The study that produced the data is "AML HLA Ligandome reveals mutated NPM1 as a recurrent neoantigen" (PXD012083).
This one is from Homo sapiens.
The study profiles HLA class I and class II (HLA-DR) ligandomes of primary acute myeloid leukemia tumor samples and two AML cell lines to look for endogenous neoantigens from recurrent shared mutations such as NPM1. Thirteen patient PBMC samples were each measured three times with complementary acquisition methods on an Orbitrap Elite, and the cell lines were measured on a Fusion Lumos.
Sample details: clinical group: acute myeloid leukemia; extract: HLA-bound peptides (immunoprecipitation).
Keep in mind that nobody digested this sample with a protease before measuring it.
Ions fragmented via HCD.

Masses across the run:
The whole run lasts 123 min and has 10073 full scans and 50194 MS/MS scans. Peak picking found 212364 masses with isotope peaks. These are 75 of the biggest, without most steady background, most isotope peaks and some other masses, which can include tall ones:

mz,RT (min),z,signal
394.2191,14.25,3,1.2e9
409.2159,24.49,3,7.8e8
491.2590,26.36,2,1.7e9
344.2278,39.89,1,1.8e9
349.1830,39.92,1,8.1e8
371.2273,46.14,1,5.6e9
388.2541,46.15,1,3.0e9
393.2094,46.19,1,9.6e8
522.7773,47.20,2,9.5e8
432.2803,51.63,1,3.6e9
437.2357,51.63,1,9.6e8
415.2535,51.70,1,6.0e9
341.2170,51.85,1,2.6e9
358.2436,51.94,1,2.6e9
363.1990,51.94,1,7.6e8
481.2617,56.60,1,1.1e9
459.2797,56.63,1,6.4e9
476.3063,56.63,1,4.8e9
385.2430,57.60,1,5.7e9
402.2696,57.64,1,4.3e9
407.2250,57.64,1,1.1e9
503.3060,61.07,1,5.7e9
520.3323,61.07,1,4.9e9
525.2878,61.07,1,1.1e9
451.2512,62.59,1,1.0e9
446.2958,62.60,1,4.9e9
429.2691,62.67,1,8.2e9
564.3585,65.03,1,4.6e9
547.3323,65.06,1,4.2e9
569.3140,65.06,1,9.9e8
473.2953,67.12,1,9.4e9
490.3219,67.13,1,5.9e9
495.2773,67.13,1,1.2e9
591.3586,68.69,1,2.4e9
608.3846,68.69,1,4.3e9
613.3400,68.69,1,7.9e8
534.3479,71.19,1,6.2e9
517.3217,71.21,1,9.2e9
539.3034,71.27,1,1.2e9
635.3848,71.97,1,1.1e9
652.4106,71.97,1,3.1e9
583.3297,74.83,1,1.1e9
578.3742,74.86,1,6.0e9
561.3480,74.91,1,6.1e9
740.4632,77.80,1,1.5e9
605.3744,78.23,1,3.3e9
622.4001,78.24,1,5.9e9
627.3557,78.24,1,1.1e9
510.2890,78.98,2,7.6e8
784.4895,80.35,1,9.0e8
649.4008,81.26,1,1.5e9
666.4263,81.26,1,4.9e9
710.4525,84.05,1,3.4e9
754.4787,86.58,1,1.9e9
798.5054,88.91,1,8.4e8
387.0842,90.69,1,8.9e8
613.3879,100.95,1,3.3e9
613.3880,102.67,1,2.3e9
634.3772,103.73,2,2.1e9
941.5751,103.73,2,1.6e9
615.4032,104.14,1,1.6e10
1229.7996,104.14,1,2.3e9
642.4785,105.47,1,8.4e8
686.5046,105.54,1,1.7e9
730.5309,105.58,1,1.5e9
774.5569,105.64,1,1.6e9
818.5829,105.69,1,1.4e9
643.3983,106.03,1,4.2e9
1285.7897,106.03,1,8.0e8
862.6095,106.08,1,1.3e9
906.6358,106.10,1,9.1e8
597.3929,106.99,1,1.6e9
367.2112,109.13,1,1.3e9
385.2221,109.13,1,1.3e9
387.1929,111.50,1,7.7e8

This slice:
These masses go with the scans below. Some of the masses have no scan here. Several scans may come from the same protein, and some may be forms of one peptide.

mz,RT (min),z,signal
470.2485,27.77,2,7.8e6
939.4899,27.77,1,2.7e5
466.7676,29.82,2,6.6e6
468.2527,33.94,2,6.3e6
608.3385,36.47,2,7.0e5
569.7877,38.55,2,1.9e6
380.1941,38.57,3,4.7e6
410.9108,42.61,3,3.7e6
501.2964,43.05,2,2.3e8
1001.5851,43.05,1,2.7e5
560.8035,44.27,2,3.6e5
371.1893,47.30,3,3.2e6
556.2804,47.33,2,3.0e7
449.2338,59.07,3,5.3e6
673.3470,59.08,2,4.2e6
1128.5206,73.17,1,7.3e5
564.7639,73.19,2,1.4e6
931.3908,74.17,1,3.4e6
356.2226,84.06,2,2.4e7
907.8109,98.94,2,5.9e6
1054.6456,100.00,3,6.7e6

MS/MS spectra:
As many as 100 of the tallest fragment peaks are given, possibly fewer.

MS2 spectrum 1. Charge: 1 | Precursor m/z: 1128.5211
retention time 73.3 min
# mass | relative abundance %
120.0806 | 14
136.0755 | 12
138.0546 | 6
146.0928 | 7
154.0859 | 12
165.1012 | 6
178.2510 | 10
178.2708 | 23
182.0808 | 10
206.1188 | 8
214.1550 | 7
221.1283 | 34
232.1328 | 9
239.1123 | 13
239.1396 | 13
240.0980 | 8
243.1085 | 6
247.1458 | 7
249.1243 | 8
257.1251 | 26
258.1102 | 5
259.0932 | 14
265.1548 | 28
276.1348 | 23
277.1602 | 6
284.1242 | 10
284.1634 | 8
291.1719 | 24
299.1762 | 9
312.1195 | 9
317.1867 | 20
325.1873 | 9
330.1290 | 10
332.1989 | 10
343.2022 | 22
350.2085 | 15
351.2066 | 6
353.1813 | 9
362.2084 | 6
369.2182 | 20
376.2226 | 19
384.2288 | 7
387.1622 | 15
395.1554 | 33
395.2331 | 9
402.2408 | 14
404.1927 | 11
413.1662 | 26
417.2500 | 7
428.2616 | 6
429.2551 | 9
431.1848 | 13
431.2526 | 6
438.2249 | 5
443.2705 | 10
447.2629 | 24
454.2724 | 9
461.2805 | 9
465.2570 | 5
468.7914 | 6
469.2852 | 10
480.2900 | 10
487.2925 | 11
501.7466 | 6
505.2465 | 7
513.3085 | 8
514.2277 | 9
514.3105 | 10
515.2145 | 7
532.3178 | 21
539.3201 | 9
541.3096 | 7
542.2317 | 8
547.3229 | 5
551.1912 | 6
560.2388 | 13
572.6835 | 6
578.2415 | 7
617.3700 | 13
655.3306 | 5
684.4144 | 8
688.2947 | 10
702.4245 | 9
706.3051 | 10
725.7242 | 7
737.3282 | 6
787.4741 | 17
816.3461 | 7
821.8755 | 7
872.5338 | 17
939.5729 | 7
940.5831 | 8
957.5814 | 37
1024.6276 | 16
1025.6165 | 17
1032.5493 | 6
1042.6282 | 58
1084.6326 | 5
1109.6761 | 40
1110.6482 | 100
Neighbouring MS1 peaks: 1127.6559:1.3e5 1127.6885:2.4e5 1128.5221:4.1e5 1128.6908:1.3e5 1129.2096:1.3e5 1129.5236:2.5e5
Peptide: EEATFQQIY
Assignment confidence: 0.90
Ions assigned:
y1 182.0808
b2 259.0932
b3 330.1290
b4 431.1848
b5 578.2415
b6 706.3051
b4-H2O 413.1662
b5-H2O 560.2388
b6-H2O 688.2947
b7-H2O 816.3461
immonium F 120.0806
immonium Y 136.0755

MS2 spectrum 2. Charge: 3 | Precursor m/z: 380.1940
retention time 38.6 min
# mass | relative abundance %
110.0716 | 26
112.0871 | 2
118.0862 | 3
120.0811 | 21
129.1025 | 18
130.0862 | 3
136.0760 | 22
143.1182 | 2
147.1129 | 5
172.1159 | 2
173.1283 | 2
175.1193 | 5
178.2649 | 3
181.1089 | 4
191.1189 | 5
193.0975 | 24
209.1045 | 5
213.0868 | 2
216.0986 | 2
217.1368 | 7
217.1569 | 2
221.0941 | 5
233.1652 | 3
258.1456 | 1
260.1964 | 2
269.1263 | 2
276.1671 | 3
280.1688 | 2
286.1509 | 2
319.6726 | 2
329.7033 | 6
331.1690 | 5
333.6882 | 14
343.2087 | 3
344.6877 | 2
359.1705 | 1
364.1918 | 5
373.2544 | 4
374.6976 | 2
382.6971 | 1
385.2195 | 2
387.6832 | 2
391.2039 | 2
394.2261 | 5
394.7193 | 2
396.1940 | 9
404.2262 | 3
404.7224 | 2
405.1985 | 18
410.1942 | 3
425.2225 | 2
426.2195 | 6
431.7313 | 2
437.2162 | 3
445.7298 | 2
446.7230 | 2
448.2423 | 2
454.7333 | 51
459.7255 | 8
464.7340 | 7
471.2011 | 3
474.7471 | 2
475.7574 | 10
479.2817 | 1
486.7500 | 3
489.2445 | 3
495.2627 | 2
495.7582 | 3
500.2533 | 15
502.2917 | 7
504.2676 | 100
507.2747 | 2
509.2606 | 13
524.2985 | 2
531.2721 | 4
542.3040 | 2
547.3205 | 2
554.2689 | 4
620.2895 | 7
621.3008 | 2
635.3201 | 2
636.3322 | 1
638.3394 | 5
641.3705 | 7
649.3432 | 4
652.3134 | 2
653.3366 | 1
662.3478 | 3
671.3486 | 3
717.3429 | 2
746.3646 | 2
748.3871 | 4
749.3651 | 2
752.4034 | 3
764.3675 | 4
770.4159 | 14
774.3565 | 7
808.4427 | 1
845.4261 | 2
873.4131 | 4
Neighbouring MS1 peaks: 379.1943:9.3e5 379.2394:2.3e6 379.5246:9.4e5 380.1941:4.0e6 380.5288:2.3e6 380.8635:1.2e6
Peptide: MGYERERVV
Assignment confidence: 0.99
Ions assigned:
y1 118.0862
y2 217.1569
y3 373.2544
y4 502.2917
y5 2+ 329.7033
y6 2+ 394.2261
y7 2+ 475.7574
y8 2+ 504.2676
y5-NH3 641.3705
y6-NH3 770.4159
y6-H2O 2+ 385.2195
y8-H2O 2+ 495.2627
y8-NH3 2+ 495.7582
immonium R-NH3 112.0871
immonium Y 136.0760

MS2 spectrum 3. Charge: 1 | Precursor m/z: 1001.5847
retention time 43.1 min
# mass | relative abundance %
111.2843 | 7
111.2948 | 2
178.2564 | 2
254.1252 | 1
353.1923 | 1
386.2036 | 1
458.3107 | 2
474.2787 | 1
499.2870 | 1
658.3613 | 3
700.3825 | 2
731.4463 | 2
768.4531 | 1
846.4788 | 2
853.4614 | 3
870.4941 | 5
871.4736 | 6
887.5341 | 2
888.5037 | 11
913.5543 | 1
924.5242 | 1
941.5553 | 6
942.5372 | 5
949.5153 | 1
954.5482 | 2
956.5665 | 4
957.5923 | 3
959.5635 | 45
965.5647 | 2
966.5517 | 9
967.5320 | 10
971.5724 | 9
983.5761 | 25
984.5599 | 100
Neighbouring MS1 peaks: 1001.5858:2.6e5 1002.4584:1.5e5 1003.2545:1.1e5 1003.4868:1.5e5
Peptide: NRVSSRLGL
Assignment confidence: 0.99
Ions assigned:
y4 458.3107
y7 731.4463
y8 887.5341
b6 700.3825
b8 870.4941
b8-NH3 853.4614
precursor-H2O 983.5761
precursor-NH3 984.5599

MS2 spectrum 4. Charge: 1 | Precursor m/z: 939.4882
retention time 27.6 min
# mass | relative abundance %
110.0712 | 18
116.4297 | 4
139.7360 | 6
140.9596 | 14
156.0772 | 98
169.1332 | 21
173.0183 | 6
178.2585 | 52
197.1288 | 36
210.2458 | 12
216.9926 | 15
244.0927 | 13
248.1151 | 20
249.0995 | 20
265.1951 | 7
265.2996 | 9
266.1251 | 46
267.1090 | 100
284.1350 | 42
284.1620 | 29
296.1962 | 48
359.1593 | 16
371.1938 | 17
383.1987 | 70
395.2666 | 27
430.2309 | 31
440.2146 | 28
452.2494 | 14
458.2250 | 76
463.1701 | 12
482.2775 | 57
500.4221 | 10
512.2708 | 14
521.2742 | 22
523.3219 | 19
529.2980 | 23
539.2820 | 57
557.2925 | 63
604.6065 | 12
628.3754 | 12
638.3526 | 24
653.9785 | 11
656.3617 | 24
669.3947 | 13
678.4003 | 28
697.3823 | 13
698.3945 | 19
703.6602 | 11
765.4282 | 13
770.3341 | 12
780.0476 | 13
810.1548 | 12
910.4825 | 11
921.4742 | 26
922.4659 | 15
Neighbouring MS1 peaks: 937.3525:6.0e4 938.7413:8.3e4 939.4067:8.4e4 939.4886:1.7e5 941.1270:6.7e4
Peptide: SSSPVVVQH
Assignment confidence: 0.99
Ions assigned:
y1 156.0772
y2 284.1350
y3 383.1987
y4 482.2775
y6 678.4003
y7 765.4282
b4 359.1593
b5 458.2250
b6 557.2925
b7 656.3617
y2-H2O 266.1251
b5-H2O 440.2146
b6-H2O 539.2820
b7-H2O 638.3526
a5 430.2309
a6 529.2980
precursor-H2O 921.4742
precursor-NH3 922.4659
PV-CO internal 169.1332
PV internal 197.1288
SPV internal 284.1620
PVV internal 296.1962
SSPV internal 371.1938
PVVV internal 395.2666
PVVVQ internal 523.3219
immonium H 110.0712

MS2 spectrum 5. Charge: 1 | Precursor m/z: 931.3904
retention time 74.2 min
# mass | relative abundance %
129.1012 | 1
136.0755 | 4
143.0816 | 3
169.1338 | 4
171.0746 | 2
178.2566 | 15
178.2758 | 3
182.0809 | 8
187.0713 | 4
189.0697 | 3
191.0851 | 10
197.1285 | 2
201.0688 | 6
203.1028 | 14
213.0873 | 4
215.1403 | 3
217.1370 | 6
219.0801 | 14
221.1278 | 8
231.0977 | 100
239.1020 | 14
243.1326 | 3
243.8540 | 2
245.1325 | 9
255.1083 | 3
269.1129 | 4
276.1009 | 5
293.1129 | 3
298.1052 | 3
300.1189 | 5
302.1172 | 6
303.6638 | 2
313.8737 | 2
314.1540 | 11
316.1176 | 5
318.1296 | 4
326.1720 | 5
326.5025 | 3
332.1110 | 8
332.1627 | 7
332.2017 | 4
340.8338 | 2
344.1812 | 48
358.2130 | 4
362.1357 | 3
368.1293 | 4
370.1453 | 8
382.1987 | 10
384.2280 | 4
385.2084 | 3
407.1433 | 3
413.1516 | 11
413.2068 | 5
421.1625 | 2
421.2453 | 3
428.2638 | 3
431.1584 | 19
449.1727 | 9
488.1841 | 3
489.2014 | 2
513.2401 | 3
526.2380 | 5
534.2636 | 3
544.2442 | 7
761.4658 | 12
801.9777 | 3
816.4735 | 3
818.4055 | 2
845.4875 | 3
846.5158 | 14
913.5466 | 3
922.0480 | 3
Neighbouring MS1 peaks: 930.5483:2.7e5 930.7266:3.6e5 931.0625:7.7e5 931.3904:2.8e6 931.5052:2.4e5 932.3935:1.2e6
Peptide: TEIMSMGY
Assignment confidence: 0.98
Ions assigned:
y1 182.0809
y2 239.1020
y3 370.1453
b2 231.0977
b3 344.1812
b5-H2O 544.2442
a2 203.1028
SMG internal 276.1009
IMS-H2O internal 314.1540
IMS internal 332.1627
MSMG internal 407.1433
immonium Y 136.0755

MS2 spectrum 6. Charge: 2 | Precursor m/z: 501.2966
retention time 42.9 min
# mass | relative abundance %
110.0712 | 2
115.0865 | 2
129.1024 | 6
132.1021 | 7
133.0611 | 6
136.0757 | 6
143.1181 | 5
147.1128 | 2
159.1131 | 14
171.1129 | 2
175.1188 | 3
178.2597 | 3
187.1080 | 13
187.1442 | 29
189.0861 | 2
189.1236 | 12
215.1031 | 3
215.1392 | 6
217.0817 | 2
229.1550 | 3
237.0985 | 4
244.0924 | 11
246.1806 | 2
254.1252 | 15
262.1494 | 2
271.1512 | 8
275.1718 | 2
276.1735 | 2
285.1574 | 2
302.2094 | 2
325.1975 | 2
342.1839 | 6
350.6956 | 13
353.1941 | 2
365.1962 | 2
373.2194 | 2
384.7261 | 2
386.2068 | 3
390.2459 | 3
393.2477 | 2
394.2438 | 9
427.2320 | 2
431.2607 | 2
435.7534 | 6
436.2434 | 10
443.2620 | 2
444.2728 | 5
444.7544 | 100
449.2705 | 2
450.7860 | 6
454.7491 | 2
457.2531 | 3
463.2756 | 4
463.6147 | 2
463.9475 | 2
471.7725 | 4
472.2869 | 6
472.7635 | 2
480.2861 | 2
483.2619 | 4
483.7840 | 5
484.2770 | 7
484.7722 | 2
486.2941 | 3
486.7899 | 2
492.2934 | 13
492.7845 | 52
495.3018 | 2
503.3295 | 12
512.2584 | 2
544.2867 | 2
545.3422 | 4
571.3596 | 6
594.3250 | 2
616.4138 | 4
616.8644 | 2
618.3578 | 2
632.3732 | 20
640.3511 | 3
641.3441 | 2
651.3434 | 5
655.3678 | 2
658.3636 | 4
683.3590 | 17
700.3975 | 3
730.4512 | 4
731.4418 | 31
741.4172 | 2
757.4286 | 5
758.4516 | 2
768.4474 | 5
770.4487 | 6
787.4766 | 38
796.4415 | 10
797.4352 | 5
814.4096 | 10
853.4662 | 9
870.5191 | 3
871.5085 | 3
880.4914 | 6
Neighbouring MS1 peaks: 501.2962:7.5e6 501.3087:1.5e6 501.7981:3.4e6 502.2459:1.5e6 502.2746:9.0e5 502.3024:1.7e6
Peptide: NRVSSRLGL
Assignment confidence: 0.99
Ions assigned:
y1 132.1021
y2 189.1236
y3 302.2094
y5 545.3422
y6 632.3732
y7 731.4418
y8 2+ 444.2728
b2 271.1512
b4 457.2531
b5 544.2867
b6 2+ 350.6956
b8 2+ 435.7534
y2-H2O 171.1129
y8-NH3 870.5191
b2-NH3 254.1252
b3-NH3 353.1941
b6-NH3 683.3590
b6-NH3 2+ 342.1839
b7-NH3 796.4415
b8-NH3 853.4662
b8-NH3 2+ 427.2320
precursor-H2O 2+ 492.2934
precursor-NH3 2+ 492.7845

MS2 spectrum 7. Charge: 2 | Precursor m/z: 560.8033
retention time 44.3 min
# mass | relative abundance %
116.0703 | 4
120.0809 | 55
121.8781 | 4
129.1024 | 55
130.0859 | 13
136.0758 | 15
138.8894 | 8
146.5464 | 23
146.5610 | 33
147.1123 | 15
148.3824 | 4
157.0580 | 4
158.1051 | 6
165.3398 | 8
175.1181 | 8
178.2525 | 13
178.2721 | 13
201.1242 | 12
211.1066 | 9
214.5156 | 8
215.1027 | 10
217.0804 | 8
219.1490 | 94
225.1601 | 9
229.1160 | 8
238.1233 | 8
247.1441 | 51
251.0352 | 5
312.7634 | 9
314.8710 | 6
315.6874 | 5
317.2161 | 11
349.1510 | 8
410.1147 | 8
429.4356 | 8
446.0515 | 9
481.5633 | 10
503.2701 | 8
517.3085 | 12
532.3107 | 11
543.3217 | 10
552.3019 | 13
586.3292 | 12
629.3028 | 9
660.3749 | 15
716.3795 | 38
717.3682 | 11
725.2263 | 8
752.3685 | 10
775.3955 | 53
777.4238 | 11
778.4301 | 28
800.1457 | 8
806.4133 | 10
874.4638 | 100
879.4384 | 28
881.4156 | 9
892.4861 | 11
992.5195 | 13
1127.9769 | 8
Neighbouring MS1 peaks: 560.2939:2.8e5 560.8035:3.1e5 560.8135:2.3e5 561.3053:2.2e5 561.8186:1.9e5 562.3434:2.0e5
Peptide: FVVDQSQAVK
Assignment confidence: 0.99
Ions assigned:
y1 147.1123
y3 317.2161
y5 532.3107
y6 660.3749
y7 775.3955
y8 874.4638
b2 247.1441
y1-H2O 129.1024
y1-NH3 130.0859
a2 219.1490
VD internal 215.1027
immonium F 120.0809

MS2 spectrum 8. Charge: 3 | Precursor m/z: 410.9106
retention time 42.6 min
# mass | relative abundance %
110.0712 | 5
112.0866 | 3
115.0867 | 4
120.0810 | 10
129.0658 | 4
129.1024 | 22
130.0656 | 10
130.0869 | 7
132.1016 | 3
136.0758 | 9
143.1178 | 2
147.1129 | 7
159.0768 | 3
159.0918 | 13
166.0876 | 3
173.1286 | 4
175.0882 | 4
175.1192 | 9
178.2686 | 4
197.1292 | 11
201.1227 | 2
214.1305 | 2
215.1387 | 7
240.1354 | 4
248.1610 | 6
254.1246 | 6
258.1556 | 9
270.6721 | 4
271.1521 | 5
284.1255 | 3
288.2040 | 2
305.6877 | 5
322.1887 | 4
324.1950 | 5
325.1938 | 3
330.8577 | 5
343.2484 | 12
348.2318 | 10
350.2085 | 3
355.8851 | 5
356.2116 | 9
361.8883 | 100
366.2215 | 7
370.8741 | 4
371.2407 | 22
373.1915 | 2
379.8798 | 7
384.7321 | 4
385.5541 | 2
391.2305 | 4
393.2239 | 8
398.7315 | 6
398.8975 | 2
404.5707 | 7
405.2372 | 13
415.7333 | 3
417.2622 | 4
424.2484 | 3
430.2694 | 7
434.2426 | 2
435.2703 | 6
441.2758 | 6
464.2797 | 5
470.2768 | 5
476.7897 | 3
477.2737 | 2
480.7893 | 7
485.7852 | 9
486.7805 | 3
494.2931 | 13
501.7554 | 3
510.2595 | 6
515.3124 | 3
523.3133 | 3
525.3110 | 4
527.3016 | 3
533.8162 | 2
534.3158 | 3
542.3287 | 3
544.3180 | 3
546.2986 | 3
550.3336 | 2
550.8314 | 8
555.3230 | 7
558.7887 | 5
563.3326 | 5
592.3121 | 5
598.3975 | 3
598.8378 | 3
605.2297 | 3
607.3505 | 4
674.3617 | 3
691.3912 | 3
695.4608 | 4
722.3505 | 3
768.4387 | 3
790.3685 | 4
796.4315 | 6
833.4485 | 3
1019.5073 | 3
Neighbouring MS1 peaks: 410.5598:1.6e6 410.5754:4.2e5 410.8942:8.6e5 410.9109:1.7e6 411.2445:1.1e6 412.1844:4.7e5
Peptide: NRIRQQLRF
Assignment confidence: 0.99
Ions assigned:
y1 166.0876
y2 322.1887
y3 435.2703
y4 563.3326
y5 691.3912
y6 2+ 424.2484
y7 2+ 480.7893
b2 271.1521
b4 2+ 270.6721
b6 2+ 398.7315
y3-H2O 417.2622
y4-NH3 546.2986
y5-NH3 674.3617
y6-NH3 2+ 415.7333
y8-NH3 2+ 550.3336
b2-NH3 254.1246
b3-H2O 366.2215
b4-NH3 523.3133
precursor-NH3 3+ 405.2372
immonium R-NH3 112.0866
immonium F 120.0810

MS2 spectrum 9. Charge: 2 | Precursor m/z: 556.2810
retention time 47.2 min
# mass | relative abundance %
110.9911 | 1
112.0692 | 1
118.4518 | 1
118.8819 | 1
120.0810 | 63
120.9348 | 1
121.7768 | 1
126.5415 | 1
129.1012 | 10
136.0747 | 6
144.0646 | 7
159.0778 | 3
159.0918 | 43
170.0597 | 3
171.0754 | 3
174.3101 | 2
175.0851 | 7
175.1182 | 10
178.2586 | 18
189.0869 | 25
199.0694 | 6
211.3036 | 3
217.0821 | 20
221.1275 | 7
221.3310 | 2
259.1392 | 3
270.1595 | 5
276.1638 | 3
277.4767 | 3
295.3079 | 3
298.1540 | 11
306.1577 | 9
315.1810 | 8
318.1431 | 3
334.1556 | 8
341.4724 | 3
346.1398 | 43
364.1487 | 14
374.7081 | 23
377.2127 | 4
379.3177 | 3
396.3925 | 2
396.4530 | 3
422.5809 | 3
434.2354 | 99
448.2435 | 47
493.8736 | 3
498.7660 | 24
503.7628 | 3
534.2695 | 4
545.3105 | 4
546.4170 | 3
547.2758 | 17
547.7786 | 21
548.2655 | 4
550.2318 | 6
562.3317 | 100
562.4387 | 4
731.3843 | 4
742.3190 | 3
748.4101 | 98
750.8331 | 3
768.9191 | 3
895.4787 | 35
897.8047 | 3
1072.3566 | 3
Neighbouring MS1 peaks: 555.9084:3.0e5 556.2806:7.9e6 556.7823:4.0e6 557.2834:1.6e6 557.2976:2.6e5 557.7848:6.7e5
Peptide: DTFWKGTTR
Assignment confidence: 0.99
Ions assigned:
y1 175.1182
y2 276.1638
y3 377.2127
y4 434.2354
y5 562.3317
y6 748.4101
y6 2+ 374.7081
y7 895.4787
y7 2+ 448.2435
y8 2+ 498.7660
b2 217.0821
b3 364.1487
b4 550.2318
y2-NH3 259.1392
y5-NH3 545.3105
y6-NH3 731.3843
b2-H2O 199.0694
b3-H2O 346.1398
a2 189.0869
precursor-H2O 2+ 547.2758
GT internal 159.0778
FW-CO internal 306.1577
WK internal 315.1810
FW internal 334.1556
immonium F 120.0810
immonium W 159.0918
precursor-H2O 2+ isotope 547.7786

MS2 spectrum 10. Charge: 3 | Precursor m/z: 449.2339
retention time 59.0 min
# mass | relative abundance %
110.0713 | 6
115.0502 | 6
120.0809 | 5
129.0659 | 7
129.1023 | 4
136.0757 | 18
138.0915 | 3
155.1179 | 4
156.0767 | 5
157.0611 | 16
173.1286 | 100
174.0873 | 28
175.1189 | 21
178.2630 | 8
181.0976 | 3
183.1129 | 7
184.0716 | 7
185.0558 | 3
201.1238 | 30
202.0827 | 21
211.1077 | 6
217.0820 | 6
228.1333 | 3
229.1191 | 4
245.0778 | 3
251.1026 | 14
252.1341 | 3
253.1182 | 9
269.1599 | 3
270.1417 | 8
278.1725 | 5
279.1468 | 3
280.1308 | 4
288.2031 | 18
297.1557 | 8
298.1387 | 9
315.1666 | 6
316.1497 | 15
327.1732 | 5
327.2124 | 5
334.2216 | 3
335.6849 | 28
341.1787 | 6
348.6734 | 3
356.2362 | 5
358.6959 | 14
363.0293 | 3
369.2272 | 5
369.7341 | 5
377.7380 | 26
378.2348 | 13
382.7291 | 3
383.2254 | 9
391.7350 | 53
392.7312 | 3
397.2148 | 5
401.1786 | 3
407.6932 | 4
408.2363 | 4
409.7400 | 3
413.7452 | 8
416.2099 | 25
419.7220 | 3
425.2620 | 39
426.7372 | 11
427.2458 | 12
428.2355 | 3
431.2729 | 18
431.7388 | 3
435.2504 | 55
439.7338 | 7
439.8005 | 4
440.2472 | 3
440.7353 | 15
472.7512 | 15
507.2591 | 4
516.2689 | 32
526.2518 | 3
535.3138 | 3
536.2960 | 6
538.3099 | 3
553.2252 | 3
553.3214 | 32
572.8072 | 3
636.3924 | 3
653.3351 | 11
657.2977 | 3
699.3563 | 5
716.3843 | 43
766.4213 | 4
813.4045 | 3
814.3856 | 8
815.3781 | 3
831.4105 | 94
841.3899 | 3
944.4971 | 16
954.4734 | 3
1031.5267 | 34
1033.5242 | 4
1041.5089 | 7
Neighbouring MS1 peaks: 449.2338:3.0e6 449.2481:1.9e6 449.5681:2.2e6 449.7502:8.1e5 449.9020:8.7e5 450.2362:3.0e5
Peptide: NSISLDYQHLR
Assignment confidence: 0.99
Ions assigned:
y1 175.1189
y2 288.2031
y3 425.2620
y4 553.3214
y5 716.3843
y5 2+ 358.6959
y6 831.4105
y6 2+ 416.2099
y7 944.4971
y7 2+ 472.7512
y8 1031.5267
y8 2+ 516.2689
y9 2+ 572.8072
b2 202.0827
b3 315.1666
y3-NH3 408.2363
y4-H2O 535.3138
y4-NH3 536.2960
y5-NH3 699.3563
y6-H2O 813.4045
y6-NH3 814.3856
y6-NH3 2+ 407.6932
y8-H2O 2+ 507.2591
b2-H2O 184.0716
b2-NH3 185.0558
b3-H2O 297.1557
b3-NH3 298.1387
a2 174.0873
SI-CO internal 173.1286
SI-H2O internal 183.1129
SI internal 201.1238
LD internal 229.1191
SLD internal 316.1497
immonium H 110.0713
immonium Y 136.0757

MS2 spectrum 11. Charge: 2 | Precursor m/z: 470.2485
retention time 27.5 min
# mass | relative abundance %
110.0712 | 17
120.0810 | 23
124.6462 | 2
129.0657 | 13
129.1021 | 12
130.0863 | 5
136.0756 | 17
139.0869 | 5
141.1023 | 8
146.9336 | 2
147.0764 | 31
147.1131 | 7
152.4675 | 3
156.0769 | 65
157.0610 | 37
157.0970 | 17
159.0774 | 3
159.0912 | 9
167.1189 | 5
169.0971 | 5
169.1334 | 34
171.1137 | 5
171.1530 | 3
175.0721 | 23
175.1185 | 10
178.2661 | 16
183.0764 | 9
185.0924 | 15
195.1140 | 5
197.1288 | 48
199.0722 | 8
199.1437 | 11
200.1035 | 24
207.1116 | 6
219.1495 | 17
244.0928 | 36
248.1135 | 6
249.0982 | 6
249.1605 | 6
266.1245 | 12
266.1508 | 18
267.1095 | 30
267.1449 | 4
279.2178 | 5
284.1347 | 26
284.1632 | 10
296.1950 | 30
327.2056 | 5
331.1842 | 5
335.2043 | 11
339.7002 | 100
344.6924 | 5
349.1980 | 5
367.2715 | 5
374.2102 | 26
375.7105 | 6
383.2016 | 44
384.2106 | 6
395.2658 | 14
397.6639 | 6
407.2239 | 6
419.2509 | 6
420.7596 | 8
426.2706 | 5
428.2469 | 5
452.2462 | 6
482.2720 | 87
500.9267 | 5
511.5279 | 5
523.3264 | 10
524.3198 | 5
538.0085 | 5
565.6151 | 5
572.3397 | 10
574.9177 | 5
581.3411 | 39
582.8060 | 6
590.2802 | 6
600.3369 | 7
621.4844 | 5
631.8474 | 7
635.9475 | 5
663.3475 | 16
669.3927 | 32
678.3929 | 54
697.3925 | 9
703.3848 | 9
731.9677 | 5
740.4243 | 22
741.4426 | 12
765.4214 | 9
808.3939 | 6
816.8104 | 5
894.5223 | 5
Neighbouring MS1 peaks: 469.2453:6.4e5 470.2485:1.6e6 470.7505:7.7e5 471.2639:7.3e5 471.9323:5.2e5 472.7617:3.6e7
The same neutral mass as scan 4, at another charge and at about the same time. Recurring here: that scan's y1, y2, y3, y4, y6 and y7.
Peptide: SSSPVVVQH
Assignment confidence: 0.99
Ions assigned:
y1 156.0769
y2 284.1347
y3 383.2016
y4 482.2720
y5 581.3411
y6 678.3929
y6 2+ 339.7002
y7 765.4214
b2 175.0721
y2-H2O 266.1245
y2-NH3 267.1095
y6-NH3 2+ 331.1842
y7-H2O 2+ 374.2102
b2-H2O 157.0610
b3-H2O 244.0928
a2 147.0764
SP-CO internal 157.0970
PV-CO internal 169.1334
SP internal 185.0924
PV internal 197.1288
VV internal 199.1437
PVV internal 296.1950
PVVV internal 395.2658
VVVQ internal 426.2706
PVVVQ internal 523.3264
immonium H 110.0712

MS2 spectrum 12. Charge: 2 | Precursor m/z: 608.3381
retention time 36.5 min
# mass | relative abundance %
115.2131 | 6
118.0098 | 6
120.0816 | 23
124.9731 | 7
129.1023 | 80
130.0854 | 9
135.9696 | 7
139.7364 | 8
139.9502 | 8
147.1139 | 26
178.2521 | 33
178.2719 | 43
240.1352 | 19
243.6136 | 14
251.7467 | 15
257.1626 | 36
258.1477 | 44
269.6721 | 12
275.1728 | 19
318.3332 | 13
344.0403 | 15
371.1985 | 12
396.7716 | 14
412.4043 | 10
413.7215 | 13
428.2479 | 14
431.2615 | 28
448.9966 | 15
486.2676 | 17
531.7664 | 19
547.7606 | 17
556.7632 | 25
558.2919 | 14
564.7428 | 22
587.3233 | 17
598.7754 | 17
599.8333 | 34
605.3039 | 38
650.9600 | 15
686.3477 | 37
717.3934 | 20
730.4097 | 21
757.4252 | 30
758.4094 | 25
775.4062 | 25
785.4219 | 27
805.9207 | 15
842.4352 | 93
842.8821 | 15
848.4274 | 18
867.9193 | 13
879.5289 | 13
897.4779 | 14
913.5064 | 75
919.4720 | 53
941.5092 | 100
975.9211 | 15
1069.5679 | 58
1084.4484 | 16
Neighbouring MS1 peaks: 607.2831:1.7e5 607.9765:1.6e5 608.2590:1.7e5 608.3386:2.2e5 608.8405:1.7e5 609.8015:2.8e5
Peptide: RTLDEAVGVQK
Assignment confidence: 0.99
Ions assigned:
y1 147.1139
y2 275.1728
y4 431.2615
y7 730.4097
b4 486.2676
b6 686.3477
b7 785.4219
b8 842.4352
b9 941.5092
b10 1069.5679
y1-H2O 129.1023
y1-NH3 130.0854
y2-H2O 257.1626
y2-NH3 258.1477
a7 757.4252
a9 913.5064
precursor-NH3 2+ 599.8333

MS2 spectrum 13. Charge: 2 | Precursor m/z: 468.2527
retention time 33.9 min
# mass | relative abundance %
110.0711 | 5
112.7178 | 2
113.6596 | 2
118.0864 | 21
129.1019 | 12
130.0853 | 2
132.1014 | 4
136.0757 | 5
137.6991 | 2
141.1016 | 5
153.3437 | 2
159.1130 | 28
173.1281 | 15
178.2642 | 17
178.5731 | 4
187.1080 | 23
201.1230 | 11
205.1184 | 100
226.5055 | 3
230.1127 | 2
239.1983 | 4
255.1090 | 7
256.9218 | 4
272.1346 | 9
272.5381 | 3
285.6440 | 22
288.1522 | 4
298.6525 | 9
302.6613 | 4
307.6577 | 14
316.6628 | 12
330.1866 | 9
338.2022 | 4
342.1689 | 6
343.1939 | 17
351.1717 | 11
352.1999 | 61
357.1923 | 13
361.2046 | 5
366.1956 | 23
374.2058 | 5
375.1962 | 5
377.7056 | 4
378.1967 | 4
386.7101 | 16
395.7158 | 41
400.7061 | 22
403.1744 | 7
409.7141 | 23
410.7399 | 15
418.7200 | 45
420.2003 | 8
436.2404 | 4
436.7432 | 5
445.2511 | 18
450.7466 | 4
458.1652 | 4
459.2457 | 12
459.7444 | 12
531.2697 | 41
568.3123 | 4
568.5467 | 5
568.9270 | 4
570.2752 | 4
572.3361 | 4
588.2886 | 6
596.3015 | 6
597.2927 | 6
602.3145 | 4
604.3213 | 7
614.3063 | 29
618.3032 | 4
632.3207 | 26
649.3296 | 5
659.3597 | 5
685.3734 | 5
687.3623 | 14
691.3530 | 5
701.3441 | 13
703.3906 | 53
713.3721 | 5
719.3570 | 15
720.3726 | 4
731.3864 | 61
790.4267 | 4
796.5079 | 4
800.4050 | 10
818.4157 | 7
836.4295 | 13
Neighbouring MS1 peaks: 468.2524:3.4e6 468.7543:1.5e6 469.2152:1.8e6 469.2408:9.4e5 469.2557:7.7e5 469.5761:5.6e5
Peptide: DRMKTVSV
Assignment confidence: 0.99
Ions assigned:
y1 118.0864
y2 205.1184
y7 2+ 410.7399
b2 272.1346
b3 403.1744
b4 531.2697
b5 632.3207
b5 2+ 316.6628
b6 731.3864
b6 2+ 366.1956
b7 818.4157
b7 2+ 409.7141
y2-H2O 187.1080
b2-NH3 255.1090
b5-H2O 614.3063
b5-H2O 2+ 307.6577
b6-H2O 713.3721
b6-H2O 2+ 357.1923
b7-H2O 800.4050
b7-H2O 2+ 400.7061
a5 604.3213
a6 703.3906
a7 790.4267
precursor-H2O 2+ 459.2457
precursor-NH3 2+ 459.7444
TV-CO internal 173.1281
TV internal 201.1230

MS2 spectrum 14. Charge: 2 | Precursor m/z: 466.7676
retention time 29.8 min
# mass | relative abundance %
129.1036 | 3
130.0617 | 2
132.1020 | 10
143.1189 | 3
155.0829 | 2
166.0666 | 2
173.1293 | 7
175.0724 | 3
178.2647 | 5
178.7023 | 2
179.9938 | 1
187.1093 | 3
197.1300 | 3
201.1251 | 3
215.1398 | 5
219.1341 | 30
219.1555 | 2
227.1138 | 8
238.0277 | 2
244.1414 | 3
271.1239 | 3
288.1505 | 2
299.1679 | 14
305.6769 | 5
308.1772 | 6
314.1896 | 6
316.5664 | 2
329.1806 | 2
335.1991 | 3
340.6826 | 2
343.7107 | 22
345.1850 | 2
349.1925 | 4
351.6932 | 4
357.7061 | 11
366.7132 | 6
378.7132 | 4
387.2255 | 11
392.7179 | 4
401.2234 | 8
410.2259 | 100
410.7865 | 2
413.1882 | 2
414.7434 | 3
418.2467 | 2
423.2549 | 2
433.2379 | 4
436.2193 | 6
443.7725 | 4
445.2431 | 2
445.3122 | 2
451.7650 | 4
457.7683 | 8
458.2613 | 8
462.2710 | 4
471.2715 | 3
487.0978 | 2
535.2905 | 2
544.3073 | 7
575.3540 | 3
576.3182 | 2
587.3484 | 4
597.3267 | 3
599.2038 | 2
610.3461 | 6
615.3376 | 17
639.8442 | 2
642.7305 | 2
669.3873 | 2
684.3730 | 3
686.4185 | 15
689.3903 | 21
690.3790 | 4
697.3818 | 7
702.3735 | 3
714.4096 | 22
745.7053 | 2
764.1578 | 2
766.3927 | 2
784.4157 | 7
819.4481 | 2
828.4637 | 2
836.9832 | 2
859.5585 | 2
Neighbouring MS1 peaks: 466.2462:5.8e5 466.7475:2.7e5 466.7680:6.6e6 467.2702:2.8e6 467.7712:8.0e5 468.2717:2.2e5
Peptide: SRNLRSSL
Assignment confidence: 0.98
Ions assigned:
y1 132.1020
y2 219.1341
y4 462.2710
y5 575.3540
y6 689.3903
y7 2+ 423.2549
b2 244.1414
b4 471.2715
b5 2+ 314.1896
b6 714.4096
b6 2+ 357.7061
b7 2+ 401.2234
y2-H2O 201.1251
y4-NH3 445.2431
y7-NH3 828.4637
y7-NH3 2+ 414.7434
b2-NH3 227.1138
b5-NH3 610.3461
b5-NH3 2+ 305.6769
b6-NH3 697.3818
b6-NH3 2+ 349.1925
b7-NH3 784.4157
precursor-H2O 2+ 457.7683
precursor-NH3 2+ 458.2613

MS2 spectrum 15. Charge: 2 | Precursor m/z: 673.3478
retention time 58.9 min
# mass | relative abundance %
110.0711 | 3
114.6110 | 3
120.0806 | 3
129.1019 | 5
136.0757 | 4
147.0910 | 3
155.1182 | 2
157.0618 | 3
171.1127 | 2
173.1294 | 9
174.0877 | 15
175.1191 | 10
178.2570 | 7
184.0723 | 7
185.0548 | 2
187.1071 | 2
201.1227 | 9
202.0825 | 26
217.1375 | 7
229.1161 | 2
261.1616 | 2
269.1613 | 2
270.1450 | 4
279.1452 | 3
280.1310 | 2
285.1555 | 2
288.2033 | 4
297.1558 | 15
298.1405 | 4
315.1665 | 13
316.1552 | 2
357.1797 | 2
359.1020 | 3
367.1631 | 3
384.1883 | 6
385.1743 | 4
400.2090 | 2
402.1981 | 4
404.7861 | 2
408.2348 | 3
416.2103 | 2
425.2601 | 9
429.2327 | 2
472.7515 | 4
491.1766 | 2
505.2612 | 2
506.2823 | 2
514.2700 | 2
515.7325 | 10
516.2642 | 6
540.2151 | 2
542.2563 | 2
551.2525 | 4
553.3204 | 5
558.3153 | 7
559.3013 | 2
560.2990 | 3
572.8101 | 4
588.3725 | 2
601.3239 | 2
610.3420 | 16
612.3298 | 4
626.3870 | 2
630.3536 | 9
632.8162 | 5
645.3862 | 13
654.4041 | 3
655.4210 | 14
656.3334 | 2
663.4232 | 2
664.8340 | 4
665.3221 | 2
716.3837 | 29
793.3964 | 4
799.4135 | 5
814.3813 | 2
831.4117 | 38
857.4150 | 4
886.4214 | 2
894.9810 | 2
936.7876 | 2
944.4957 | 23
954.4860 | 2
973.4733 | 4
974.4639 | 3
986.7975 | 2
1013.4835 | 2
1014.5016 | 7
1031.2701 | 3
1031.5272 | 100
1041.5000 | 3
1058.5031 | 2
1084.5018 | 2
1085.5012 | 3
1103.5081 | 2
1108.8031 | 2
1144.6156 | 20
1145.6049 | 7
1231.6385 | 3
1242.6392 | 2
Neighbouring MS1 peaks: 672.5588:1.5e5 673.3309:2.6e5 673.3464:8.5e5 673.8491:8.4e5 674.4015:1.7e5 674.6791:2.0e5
Same neutral mass as scan 10, in a different charge state and at about the same time. Recurring here: that scan's y5, y6, y6 2+, y7, y7 2+, y8, y8 2+ and y9 2+.
Peptide: NSISLDYQHLR
Assignment confidence: 0.99
Ions assigned:
y1 175.1191
y2 288.2033
y3 425.2601
y4 553.3204
y5 716.3837
y6 831.4117
y6 2+ 416.2103
y7 944.4957
y7 2+ 472.7515
y8 1031.5272
y8 2+ 516.2642
y9 1144.6156
y9 2+ 572.8101
y10 1231.6385
b2 202.0825
b3 315.1665
b4 402.1981
y3-NH3 408.2348
y6-NH3 814.3813
y8-NH3 1014.5016
b2-H2O 184.0723
b2-NH3 185.0548
b3-H2O 297.1558
b3-NH3 298.1405
b4-H2O 384.1883
b4-NH3 385.1743
a2 174.0877
precursor-NH3 2+ 664.8340
SI-CO internal 173.1294
SI internal 201.1227
LD internal 229.1161
ISLD internal 429.2327
immonium H 110.0711
immonium Y 136.0757

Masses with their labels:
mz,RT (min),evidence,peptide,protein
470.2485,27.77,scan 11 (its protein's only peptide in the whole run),SSSPVVVQH,CEP295 (rests on one peptide)
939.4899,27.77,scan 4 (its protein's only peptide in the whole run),SSSPVVVQH,CEP295 (rests on one peptide)
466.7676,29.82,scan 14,SRNLRSSL,ORC1
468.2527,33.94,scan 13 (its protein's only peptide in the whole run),DRMKTVSV,RPTOR (rests on one peptide)
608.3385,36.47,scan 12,RTLDEAVGVQK,BLTP2
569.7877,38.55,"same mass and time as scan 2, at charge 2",MGYERERVV,RAD23A
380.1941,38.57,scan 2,MGYERERVV,RAD23A
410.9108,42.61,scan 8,NRIRQQLRF,ORC1
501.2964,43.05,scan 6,NRVSSRLGL,ORC1
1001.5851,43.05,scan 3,NRVSSRLGL,ORC1
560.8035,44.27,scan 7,FVVDQSQAVK,ILK
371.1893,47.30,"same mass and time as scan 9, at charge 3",DTFWKGTTR,ILK
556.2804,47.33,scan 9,DTFWKGTTR,ILK
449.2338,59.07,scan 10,NSISLDYQHLR,BLTP2
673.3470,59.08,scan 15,NSISLDYQHLR,BLTP2
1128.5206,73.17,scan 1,EEATFQQIY,ORC1
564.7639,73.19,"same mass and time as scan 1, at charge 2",EEATFQQIY,ORC1
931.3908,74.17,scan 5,TEIMSMGY,RAD23A (or a close relative)
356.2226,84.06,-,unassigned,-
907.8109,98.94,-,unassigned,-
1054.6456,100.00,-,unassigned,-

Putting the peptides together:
- Scans 1, 3, 6, 8 and 14: 4 peptides of Origin recognition complex subunit 1 (ORC1, Q13415). These scans cover residues 389-397, 440-447, 665-673 and 791-799 of its 861 residues.
- Scans 2 and 5: 2 peptides of UV excision repair protein RAD23 homolog A (RAD23A, P54725). These scans cover residues 168-181 of its 363 residues. 1 of the peptides could also come from a close relative.
- Scans 7 and 9: 2 peptides of Scaffold protein ILK (ILK, Q13418). These scans cover residues 166-174 and 287-296 of its 452 residues.
- Scans 10, 12 and 15: 2 peptides of Bridge-like lipid transfer protein family member 2 (BLTP2, Q14667). These scans cover residues 445-455 and 836-846 of its 2235 residues.